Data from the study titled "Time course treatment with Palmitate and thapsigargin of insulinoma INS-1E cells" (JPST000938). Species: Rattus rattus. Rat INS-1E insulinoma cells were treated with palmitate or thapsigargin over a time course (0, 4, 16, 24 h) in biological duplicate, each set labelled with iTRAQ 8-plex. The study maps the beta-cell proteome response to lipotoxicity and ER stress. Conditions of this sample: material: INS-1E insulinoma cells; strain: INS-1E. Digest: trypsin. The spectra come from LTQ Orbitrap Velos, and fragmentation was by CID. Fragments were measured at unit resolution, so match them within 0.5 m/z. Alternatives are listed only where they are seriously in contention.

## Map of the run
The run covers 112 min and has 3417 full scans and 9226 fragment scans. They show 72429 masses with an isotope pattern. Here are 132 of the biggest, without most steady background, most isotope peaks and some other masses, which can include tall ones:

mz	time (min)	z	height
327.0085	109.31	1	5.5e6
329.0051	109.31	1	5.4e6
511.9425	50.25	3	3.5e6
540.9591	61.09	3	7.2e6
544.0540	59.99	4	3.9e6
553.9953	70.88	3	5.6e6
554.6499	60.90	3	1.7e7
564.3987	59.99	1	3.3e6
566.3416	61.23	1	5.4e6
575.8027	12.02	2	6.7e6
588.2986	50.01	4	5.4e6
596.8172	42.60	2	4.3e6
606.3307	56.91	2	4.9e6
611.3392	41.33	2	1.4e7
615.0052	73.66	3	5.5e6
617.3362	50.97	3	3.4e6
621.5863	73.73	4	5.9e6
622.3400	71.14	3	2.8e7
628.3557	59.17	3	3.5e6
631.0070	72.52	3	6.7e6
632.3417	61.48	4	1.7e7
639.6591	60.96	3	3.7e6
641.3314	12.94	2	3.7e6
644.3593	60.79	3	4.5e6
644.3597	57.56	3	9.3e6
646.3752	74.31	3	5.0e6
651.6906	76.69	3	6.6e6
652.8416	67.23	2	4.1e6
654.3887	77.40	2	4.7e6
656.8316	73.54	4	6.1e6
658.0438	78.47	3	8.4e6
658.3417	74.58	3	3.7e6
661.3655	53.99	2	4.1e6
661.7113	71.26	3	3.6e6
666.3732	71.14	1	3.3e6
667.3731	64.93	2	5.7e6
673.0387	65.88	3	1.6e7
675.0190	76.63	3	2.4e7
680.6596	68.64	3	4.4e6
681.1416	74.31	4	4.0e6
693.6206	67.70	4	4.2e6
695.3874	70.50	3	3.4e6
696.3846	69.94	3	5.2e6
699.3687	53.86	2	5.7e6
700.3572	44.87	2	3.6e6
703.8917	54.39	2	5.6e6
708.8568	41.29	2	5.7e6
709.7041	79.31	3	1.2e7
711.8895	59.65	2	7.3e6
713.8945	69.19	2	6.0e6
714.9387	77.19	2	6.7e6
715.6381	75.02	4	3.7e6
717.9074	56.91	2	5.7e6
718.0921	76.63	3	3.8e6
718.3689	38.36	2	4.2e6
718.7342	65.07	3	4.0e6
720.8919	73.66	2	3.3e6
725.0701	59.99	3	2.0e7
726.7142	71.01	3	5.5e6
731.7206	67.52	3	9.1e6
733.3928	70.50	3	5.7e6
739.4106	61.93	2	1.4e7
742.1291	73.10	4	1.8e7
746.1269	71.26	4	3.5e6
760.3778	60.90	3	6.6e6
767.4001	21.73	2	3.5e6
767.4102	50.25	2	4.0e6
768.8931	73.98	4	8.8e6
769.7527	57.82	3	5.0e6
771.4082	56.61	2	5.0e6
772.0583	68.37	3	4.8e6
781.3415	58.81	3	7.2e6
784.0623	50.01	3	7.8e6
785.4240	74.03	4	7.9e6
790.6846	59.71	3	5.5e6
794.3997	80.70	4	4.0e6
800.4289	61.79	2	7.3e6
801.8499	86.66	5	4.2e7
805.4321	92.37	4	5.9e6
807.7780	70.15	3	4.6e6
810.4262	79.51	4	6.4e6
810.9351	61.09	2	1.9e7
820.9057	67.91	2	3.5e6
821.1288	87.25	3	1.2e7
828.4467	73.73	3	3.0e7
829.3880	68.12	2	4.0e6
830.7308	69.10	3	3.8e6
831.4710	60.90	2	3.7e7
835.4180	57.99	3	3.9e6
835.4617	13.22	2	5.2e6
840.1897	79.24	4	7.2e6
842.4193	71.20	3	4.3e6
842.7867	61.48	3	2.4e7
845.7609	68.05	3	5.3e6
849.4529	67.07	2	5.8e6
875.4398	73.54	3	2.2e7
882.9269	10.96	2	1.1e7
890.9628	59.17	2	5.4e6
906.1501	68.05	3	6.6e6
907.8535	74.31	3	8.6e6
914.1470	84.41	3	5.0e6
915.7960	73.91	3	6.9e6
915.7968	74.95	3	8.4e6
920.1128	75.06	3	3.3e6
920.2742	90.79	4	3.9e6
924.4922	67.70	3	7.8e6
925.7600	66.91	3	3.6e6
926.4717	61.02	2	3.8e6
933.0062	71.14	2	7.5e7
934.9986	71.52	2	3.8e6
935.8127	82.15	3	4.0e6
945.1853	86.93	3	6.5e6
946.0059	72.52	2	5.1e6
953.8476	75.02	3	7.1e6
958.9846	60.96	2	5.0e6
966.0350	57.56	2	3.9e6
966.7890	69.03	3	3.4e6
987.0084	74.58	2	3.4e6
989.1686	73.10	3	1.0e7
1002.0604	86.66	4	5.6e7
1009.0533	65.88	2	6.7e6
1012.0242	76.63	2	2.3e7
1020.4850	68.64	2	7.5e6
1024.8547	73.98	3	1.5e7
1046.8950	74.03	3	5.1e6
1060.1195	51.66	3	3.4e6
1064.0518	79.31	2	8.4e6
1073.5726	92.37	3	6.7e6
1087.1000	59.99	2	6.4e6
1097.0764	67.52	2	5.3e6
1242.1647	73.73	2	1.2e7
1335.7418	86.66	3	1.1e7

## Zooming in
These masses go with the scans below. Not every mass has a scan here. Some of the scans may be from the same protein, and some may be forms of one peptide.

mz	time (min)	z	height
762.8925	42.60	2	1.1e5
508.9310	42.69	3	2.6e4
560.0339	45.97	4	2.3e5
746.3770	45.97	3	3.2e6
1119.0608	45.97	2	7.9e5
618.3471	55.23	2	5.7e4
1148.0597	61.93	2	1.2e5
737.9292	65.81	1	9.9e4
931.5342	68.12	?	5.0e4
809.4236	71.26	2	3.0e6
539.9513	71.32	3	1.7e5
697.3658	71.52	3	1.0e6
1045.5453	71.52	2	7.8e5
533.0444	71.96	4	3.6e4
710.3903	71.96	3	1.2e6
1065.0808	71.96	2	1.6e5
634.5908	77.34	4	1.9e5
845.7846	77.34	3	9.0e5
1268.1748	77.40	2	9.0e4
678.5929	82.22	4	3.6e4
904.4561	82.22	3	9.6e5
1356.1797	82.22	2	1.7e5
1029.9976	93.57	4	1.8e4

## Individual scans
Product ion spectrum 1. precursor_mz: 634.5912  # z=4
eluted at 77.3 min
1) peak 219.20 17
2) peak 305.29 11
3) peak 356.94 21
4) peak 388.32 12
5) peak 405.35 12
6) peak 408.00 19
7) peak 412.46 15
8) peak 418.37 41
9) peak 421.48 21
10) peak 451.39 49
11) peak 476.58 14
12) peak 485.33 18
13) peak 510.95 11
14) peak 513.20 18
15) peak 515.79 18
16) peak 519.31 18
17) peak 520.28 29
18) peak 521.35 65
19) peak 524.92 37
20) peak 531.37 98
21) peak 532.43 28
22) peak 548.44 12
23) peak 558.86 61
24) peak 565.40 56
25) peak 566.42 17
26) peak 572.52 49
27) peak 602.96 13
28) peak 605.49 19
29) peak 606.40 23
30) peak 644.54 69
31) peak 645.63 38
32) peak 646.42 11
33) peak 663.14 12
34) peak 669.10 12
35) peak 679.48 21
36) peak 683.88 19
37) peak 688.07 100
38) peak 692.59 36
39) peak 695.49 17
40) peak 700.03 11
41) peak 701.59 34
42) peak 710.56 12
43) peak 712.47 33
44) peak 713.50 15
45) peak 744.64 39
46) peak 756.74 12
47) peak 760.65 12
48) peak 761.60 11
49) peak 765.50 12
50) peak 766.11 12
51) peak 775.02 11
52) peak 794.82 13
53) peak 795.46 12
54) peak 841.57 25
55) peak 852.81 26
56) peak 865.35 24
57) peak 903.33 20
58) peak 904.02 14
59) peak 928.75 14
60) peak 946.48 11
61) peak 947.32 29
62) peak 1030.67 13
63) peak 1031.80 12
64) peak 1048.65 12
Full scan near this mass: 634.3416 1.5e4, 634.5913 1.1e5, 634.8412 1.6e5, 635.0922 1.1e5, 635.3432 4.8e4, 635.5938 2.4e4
Putative IDs:
1) [iTRAQ8plex]-LILSTDTLEEFQEM[Oxidation]NK[iTRAQ8plex] 99%
Protein: Ubiquinol-cytochrome-c reductase complex assembly factor 2 (Uqcc2, B5DFN3, Rattus norvegicus)
Peak annotations:
451.39 y1
565.40 y2
712.47 y3
356.94 y3^2
841.57 y4
421.48 y4^2
485.33 y5^2
558.86 y6^2
688.07 y8^2
744.64 y9^2
852.81 y11^2
946.48 y13^2
418.37 b1
531.37 b2
644.54 b3
1048.65 b7
710.56 b10^2
548.44 y2-17
1030.67 b7-18
572.52 b8-18^2
701.59 b10-18^2
775.02 b11-18^2
532.43 b2+i
566.42 y2+i
645.63 b3+i
713.50 y3+i

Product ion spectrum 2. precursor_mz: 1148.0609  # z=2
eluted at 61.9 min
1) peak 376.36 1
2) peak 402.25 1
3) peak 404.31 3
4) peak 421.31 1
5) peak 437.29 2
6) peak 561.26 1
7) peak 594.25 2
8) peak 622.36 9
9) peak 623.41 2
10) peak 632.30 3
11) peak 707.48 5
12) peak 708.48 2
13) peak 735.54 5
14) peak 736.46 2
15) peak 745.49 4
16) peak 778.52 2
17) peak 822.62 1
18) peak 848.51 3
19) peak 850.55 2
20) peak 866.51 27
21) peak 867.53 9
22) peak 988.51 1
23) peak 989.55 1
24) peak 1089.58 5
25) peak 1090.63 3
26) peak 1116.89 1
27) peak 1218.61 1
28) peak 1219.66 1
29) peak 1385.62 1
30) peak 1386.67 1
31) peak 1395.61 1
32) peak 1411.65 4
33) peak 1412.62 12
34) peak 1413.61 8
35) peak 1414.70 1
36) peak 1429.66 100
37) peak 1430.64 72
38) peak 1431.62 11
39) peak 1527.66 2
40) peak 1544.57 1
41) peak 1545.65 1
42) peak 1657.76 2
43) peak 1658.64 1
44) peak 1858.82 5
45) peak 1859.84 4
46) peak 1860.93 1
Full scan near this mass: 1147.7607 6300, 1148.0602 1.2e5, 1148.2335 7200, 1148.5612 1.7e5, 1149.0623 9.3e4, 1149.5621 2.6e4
Putative IDs: unknown

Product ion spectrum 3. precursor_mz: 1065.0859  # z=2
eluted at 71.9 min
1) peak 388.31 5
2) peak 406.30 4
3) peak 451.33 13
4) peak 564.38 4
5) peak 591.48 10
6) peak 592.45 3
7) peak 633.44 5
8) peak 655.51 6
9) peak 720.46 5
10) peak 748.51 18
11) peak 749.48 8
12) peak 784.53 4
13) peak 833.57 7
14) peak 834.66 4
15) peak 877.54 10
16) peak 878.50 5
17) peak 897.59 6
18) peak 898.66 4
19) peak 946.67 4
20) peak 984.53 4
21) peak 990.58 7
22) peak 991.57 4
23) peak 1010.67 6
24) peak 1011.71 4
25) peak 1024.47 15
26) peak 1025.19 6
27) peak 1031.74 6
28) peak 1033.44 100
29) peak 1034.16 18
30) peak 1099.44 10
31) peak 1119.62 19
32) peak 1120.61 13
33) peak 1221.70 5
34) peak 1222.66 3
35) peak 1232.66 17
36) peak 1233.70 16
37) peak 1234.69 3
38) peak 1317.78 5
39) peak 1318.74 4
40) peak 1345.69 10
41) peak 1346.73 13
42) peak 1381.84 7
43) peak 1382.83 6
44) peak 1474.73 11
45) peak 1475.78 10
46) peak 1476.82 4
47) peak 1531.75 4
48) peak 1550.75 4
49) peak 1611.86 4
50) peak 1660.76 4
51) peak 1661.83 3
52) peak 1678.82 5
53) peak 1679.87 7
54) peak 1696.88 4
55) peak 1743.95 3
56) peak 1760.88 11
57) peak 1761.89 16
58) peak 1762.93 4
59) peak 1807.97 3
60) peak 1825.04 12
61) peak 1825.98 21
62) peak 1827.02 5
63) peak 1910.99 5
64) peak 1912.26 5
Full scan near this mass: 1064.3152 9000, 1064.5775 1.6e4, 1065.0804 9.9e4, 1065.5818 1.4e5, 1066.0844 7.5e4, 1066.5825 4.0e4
Putative IDs:
1) [iTRAQ8plex]-TLNDELEIIEGM[Oxidation]K[iTRAQ8plex] 99%
Protein: 60 kDa heat shock protein, mitochondrial (Hspd1, P63039, Rattus norvegicus)
Peak annotations:
451.33 y1
655.51 y3
784.53 y4
897.59 y5
1010.67 y6
1381.84 y9
406.30 b1
633.44 b3
748.51 b4
877.54 b5
990.58 b6
1119.62 b7
1232.66 b8
1345.69 b9
1474.73 b10
1531.75 b11
1678.82 b12
1660.76 b12-18
720.46 a4
1317.78 a9
749.48 b4+i
878.50 b5+i
898.66 y5+i
991.57 b6+i
1011.71 y6+i
1120.61 b7+i
1382.83 y9+i
1475.78 b10+i

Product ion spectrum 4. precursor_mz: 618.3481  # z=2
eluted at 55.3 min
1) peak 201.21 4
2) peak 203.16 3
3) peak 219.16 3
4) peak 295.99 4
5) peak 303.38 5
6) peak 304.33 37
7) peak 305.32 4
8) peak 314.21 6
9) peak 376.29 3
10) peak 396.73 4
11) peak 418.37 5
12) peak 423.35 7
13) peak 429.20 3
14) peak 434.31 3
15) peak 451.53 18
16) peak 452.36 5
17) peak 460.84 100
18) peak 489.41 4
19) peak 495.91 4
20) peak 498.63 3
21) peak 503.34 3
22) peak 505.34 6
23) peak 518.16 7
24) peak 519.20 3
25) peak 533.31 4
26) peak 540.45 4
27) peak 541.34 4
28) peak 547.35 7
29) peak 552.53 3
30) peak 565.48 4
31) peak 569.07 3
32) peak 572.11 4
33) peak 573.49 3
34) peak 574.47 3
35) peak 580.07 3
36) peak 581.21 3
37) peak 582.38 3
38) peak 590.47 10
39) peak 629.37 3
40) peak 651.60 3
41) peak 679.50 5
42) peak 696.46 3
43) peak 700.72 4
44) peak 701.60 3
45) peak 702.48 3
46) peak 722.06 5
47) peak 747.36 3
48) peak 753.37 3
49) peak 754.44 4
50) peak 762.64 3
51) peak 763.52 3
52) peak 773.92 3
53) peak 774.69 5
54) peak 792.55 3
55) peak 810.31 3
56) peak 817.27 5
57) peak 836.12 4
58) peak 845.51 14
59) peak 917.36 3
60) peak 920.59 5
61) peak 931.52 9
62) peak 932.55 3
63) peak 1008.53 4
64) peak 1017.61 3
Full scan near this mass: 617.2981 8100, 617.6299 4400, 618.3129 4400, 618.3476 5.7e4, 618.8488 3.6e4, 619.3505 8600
Putative IDs:
1) [iTRAQ8plex]-ELVQASER 65%
2) other 35%
Protein: Serine/threonine-protein kinase MRCK alpha (Cdc42bpa, O54874, Rattus norvegicus), if the peptide is right
Peak annotations:
304.33 y2
590.47 y5
434.31 b1
547.35 b2
774.69 b4
845.51 b5

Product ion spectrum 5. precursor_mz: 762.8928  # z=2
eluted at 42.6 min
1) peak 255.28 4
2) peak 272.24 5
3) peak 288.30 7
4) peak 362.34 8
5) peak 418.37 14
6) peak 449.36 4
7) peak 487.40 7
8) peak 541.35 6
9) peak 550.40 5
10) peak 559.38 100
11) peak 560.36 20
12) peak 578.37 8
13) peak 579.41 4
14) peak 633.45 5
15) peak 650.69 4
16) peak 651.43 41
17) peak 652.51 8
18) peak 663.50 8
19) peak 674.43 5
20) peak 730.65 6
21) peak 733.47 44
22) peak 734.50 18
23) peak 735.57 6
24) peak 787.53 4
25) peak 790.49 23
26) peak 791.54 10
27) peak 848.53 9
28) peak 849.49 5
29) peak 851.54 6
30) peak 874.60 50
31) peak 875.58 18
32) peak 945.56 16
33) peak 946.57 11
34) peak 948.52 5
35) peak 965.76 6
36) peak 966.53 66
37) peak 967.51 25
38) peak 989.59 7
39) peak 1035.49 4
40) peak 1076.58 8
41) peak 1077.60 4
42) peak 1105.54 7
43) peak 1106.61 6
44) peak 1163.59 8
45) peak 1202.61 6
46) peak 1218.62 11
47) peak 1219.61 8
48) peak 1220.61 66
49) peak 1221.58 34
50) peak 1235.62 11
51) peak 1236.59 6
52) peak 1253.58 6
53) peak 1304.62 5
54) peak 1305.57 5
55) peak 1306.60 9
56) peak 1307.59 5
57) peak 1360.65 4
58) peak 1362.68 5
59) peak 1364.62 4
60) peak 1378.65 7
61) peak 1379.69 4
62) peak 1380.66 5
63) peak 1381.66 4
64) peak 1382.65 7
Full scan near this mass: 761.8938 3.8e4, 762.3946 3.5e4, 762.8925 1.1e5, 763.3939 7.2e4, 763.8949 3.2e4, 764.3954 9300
Putative IDs:
1) [iTRAQ8plex]-GSSDSLDSLSPR 99%
Protein: Neurabin-1 (Ppp1r9a, O35867, Rattus norvegicus)
Peak annotations:
272.24 y2
559.38 y5
674.43 y6
787.53 y7
874.60 y8
989.59 y9
1076.58 y10
1163.59 y11
362.34 b1
449.36 b2
651.43 b4
851.54 b6
966.53 b7
1253.58 b10
255.28 y2-17
541.35 y5-18
633.45 b4-18
948.52 b7-18
1035.49 b8-18
1235.62 b10-18
560.36 y5+i
652.51 b4+i
875.58 y8+i
967.51 b7+i
1077.60 y10+i
1236.59 b10-18+i

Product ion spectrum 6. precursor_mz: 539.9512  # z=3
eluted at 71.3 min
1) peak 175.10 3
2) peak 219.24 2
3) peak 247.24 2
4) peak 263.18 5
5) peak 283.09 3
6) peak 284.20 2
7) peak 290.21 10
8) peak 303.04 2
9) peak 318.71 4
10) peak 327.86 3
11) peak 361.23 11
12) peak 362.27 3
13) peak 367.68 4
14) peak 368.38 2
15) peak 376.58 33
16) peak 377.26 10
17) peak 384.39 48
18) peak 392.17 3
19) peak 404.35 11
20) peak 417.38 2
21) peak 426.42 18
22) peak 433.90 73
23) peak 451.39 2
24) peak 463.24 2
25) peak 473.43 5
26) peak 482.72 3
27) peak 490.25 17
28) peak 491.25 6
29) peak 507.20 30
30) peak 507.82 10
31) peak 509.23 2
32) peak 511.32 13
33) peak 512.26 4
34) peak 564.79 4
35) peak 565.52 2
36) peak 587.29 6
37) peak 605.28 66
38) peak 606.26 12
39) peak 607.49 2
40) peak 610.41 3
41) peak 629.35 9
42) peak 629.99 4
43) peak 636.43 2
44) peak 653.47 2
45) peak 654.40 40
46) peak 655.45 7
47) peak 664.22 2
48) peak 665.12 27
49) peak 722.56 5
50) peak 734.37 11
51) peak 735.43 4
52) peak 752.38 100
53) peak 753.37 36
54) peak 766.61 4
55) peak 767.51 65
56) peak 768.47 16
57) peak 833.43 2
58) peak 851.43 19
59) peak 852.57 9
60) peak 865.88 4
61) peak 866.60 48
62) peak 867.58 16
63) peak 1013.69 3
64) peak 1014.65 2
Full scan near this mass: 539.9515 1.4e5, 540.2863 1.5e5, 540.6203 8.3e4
Putative IDs:
1) [iTRAQ8plex]-VSYLVFDEADR 99%
Protein: ATP-dependent RNA helicase DDX42 (Ddx42, A0A8I5ZLP6, Rattus norvegicus)
Peak annotations:
175.10 y1
290.21 y2
361.23 y3
490.25 y4
605.28 y5
752.38 y6
376.58 y6^2
851.43 y7
426.42 y7^2
482.72 y8^2
404.35 b1
654.40 b3
767.51 b4
384.39 b4^2
866.60 b5
433.90 b5^2
1013.69 b6
507.20 b6^2
629.35 b8^2
665.12 b9^2
722.56 b10^2
587.29 y5-18
734.37 y6-18
367.68 y6-18^2
833.43 y7-18
417.38 y7-18^2
362.27 y3+i
606.26 y5+i
655.45 b3+i
735.43 y6-18+i
753.37 y6+i
768.47 b4+i
852.57 y7+i
867.58 b5+i
1014.65 b6+i

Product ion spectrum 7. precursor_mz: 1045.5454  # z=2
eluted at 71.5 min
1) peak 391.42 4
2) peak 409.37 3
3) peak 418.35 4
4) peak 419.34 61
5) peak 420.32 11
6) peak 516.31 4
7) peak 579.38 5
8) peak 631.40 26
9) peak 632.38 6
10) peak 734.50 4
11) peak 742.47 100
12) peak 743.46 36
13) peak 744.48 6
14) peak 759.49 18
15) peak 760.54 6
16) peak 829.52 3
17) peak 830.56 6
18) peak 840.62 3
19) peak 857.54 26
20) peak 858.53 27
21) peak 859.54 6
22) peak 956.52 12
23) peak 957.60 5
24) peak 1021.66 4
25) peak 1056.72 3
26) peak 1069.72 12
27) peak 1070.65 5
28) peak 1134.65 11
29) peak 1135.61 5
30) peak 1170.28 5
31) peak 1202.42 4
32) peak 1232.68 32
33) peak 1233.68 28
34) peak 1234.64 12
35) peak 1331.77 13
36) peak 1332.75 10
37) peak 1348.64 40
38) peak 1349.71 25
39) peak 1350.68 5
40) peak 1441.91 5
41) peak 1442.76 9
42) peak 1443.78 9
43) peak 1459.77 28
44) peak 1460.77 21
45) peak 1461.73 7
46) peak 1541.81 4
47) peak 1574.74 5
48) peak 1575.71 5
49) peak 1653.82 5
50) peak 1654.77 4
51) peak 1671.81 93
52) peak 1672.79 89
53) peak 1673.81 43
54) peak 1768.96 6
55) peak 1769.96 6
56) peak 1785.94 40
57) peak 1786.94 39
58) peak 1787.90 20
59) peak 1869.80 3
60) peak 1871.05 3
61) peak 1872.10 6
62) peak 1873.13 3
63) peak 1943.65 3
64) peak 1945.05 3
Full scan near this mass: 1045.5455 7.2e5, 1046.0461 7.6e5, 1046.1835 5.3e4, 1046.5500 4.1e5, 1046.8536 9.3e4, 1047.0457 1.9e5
Putative IDs:
1) [iTRAQ8plex]-NPDQVYLVDYGLAYR 99%
Protein: non-specific serine/threonine protein kinase (Vrk1, A0A8I5XW39, Rattus norvegicus)
Peak annotations:
409.37 y3
579.38 y5
742.47 y6
857.54 y7
956.52 y8
1069.72 y9
1232.68 y10
1331.77 y11
1459.77 y12
1574.74 y13
1671.81 y14
419.34 b1
516.31 b2
631.40 b3
759.49 b4
858.53 b5
1021.66 b6
1134.65 b7
1348.64 b9
1441.91 y12-18
1442.76 y12-17
1653.82 y14-18
830.56 a5
420.32 b1+i
632.38 b3+i
743.46 y6+i
760.54 b4+i
859.54 b5+i
957.60 y8+i
1070.65 y9+i
1135.61 b7+i
1332.75 y11+i
1349.71 b9+i
1443.78 y12-17+i
1460.77 y12+i
1575.71 y13+i
1672.79 y14+i

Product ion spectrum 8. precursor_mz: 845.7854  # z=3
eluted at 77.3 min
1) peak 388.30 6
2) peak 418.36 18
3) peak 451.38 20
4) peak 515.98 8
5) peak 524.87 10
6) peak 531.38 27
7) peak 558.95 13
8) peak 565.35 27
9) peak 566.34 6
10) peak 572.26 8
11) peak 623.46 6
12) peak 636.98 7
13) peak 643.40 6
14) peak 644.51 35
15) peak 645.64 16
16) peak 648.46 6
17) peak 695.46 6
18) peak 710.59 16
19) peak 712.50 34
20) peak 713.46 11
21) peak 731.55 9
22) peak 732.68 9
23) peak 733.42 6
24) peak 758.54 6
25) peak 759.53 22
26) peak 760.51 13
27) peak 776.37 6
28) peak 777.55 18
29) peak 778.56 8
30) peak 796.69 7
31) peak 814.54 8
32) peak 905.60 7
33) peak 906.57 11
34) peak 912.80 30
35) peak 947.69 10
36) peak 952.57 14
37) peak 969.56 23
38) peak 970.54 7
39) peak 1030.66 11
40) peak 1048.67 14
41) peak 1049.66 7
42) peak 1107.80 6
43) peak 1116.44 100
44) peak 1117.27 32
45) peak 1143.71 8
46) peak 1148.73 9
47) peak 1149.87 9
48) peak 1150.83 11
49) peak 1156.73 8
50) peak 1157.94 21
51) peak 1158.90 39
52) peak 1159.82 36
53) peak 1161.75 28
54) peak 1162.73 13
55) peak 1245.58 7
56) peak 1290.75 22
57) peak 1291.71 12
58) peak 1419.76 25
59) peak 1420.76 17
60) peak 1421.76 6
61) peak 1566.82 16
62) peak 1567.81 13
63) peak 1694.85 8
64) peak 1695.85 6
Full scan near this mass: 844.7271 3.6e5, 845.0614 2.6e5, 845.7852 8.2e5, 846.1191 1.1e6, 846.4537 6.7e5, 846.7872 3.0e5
Same neutral mass as scan 1, at another charge and at about the same time. Recurring here: that scan's b2, b3, b7, b10^2, y1, y2, y3 and y6^2.
Putative IDs:
1) [iTRAQ8plex]-LILSTDTLEEFQEM[Oxidation]NK[iTRAQ8plex] 99%
Protein: Ubiquinol-cytochrome-c reductase complex assembly factor 2 (Uqcc2, B5DFN3, Rattus norvegicus)
Peak annotations:
451.38 y1
565.35 y2
712.50 y3
969.56 y5
1116.44 y6
558.95 y6^2
1245.58 y7
623.46 y7^2
418.36 b1
531.38 b2
644.51 b3
731.55 b4
947.69 b6
1048.67 b7
524.87 b7^2
1161.75 b8
1290.75 b9
1419.76 b10
710.59 b10^2
1566.82 b11
1694.85 b12
912.80 b13^2
695.46 y3-17
952.57 y5-17
814.54 b5-18
1030.66 b7-18
1143.71 b8-18
636.98 b9-18^2
566.34 y2+i
645.64 b3+i
713.46 y3+i
970.54 y5+i
1049.66 b7+i
1117.27 y6+i
1162.73 b8+i
1291.71 b9+i
1420.76 b10+i
1567.81 b11+i
1695.85 b12+i

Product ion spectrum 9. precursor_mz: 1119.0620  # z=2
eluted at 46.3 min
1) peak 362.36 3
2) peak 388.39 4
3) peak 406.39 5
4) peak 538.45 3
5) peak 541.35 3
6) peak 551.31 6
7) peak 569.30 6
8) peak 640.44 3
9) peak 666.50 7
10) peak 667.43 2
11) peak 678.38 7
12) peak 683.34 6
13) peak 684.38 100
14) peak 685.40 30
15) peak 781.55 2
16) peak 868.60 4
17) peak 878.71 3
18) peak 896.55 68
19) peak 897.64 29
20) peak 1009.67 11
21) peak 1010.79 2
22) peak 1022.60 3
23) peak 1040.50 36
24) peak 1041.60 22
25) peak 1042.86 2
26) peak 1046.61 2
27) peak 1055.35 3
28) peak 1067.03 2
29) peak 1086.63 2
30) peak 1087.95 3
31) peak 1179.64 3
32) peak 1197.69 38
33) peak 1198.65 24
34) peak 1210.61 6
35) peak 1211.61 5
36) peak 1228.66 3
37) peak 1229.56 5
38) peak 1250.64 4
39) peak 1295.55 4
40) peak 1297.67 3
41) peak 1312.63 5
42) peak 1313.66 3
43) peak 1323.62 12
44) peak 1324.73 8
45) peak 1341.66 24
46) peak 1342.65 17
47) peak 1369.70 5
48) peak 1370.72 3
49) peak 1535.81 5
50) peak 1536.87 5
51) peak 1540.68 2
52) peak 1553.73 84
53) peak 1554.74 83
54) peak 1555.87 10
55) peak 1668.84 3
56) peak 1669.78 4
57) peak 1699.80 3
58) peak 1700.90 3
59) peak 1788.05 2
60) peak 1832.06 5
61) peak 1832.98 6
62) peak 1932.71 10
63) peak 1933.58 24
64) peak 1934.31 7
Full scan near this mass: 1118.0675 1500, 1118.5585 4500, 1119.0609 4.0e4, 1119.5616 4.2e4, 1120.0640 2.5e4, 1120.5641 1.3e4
Putative IDs:
1) [iTRAQ8plex]-TYDPSGDSTLPTC[Carbamidomethyl]SK[iTRAQ8plex] 99%
Protein: Nucleolar protein 58 (Nop58, Q9QZ86, Rattus norvegicus)
Peak annotations:
538.45 y2
896.55 y5
1009.67 y6
1197.69 y8
1312.63 y9
1369.70 y10
1553.73 y12
1668.84 y13
406.39 b1
569.30 b2
684.38 b3
868.60 b5
1040.50 b7
1228.66 b9
1341.66 b10
1699.80 b13
1179.64 y8-18
1535.81 y12-18
551.31 b2-18
666.50 b3-18
1022.60 b7-18
1210.61 b9-18
1323.62 b10-18
541.35 a2
667.43 b3-18+i
685.40 b3+i
897.64 y5+i
1010.79 y6+i
1041.60 b7+i
1198.65 y8+i
1324.73 b10-18+i
1342.65 b10+i
1370.72 y10+i
1554.74 y12+i
1669.78 y13+i
1700.90 b13+i

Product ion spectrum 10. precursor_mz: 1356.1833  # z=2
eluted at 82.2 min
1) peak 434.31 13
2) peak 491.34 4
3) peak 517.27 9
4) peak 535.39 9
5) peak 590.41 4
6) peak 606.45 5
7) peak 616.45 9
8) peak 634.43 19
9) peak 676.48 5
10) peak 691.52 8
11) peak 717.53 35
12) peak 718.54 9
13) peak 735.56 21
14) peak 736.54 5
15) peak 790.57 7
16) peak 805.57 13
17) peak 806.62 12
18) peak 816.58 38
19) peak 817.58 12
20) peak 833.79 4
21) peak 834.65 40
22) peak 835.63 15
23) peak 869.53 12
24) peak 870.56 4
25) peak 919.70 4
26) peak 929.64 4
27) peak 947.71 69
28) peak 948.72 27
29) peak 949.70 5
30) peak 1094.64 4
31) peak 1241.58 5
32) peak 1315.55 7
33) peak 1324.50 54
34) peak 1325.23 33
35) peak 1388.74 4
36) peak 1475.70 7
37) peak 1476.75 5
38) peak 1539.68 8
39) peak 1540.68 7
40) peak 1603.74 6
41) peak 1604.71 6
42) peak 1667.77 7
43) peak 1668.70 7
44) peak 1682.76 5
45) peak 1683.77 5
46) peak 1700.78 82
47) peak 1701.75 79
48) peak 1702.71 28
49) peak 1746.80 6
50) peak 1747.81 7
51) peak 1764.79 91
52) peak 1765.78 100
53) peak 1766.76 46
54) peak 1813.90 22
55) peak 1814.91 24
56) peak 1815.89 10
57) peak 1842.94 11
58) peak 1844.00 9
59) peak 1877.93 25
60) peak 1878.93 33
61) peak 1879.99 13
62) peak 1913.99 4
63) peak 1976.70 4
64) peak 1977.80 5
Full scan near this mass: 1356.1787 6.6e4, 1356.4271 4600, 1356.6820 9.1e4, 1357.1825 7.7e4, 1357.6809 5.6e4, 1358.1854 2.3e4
Putative IDs:
1) [iTRAQ8plex]-ETVTVLPGASFFSSDESFAM[Oxidation]IR 90%
Protein: Succinyl-CoA:3-ketoacid coenzyme A transferase 1, mitochondrial (Oxct1, B2GV06, Rattus norvegicus)
Peak annotations:
869.53 y7
1539.68 y13
1667.77 y15
1764.79 y16
1877.93 y17
434.31 b1
535.39 b2
634.43 b3
735.56 b4
947.71 b6
1842.94 b15
1746.80 y16-18
1747.81 y16-17
517.27 b2-18
616.45 b3-18
717.53 b4-18
816.58 b5-18
929.64 b6-18
1388.74 b11-18
606.45 a3
919.70 a6
834.65 b5 or y15^2
718.54 b4-18+i
736.54 b4+i
817.58 b5-18+i
870.56 y7+i
948.72 b6+i
1540.68 y13+i
1668.70 y15+i
1765.78 y16+i
1844.00 b15+i
1878.93 y17+i

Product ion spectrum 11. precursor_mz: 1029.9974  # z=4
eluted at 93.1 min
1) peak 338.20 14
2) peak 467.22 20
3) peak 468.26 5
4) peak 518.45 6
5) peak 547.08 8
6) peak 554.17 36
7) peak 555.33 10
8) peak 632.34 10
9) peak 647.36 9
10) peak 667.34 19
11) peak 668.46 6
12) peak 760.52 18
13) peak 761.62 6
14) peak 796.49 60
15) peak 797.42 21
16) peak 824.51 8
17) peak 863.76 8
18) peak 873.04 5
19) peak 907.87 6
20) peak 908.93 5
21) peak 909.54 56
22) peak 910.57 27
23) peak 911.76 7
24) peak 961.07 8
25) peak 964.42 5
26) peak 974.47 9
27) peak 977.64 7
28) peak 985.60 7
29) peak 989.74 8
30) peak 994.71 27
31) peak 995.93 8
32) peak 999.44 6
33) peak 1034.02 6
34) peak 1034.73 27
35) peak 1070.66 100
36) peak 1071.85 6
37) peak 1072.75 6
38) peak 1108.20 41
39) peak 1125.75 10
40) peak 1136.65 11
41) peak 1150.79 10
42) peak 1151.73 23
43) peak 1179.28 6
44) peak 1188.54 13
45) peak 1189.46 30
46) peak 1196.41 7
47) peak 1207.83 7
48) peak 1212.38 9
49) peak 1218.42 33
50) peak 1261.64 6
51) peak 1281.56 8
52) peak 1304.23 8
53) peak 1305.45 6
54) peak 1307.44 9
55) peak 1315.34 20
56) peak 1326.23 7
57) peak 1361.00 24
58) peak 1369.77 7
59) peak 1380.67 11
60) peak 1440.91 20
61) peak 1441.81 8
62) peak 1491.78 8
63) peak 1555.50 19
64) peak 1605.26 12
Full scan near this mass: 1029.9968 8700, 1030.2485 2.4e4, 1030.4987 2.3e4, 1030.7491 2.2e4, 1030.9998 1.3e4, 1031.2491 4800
Putative IDs: not identified

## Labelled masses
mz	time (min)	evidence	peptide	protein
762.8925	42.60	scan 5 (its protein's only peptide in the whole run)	[iTRAQ8plex]-GSSDSLDSLSPR	Ppp1r9a (rests on one peptide)
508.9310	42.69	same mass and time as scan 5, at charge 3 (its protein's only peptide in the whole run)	[iTRAQ8plex]-GSSDSLDSLSPR	Ppp1r9a (rests on one peptide)
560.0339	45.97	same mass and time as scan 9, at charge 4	[iTRAQ8plex]-TYDPSGDSTLPTC[Carbamidomethyl]SK[iTRAQ8plex]	Nop58
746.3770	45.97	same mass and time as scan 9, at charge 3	[iTRAQ8plex]-TYDPSGDSTLPTC[Carbamidomethyl]SK[iTRAQ8plex]	Nop58
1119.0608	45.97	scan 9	[iTRAQ8plex]-TYDPSGDSTLPTC[Carbamidomethyl]SK[iTRAQ8plex]	Nop58
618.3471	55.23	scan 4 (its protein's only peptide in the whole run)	[iTRAQ8plex]-ELVQASER (uncertain)	Cdc42bpa, if the peptide is right (rests on one peptide)
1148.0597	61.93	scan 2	unlabelled	-
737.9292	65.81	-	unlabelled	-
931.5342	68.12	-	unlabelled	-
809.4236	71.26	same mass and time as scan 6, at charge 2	[iTRAQ8plex]-VSYLVFDEADR	Ddx42
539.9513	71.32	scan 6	[iTRAQ8plex]-VSYLVFDEADR	Ddx42
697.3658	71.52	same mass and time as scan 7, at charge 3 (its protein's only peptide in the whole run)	[iTRAQ8plex]-NPDQVYLVDYGLAYR	Vrk1 (rests on one peptide)
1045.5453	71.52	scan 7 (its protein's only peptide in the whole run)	[iTRAQ8plex]-NPDQVYLVDYGLAYR	Vrk1 (rests on one peptide)
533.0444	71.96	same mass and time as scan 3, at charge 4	[iTRAQ8plex]-TLNDELEIIEGM[Oxidation]K[iTRAQ8plex]	Hspd1
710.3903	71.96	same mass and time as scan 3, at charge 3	[iTRAQ8plex]-TLNDELEIIEGM[Oxidation]K[iTRAQ8plex]	Hspd1
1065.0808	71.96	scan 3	[iTRAQ8plex]-TLNDELEIIEGM[Oxidation]K[iTRAQ8plex]	Hspd1
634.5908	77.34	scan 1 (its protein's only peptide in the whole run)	[iTRAQ8plex]-LILSTDTLEEFQEM[Oxidation]NK[iTRAQ8plex]	Uqcc2 (rests on one peptide)
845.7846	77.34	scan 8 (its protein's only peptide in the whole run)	[iTRAQ8plex]-LILSTDTLEEFQEM[Oxidation]NK[iTRAQ8plex]	Uqcc2 (rests on one peptide)
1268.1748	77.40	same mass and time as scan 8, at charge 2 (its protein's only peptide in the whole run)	[iTRAQ8plex]-LILSTDTLEEFQEM[Oxidation]NK[iTRAQ8plex]	Uqcc2 (rests on one peptide)
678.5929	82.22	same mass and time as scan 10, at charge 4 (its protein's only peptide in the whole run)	[iTRAQ8plex]-ETVTVLPGASFFSSDESFAM[Oxidation]IR	Oxct1 (rests on one peptide)
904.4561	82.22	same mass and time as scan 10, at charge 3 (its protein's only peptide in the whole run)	[iTRAQ8plex]-ETVTVLPGASFFSSDESFAM[Oxidation]IR	Oxct1 (rests on one peptide)
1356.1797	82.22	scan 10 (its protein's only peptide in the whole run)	[iTRAQ8plex]-ETVTVLPGASFFSSDESFAM[Oxidation]IR	Oxct1 (rests on one peptide)
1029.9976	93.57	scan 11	unlabelled	-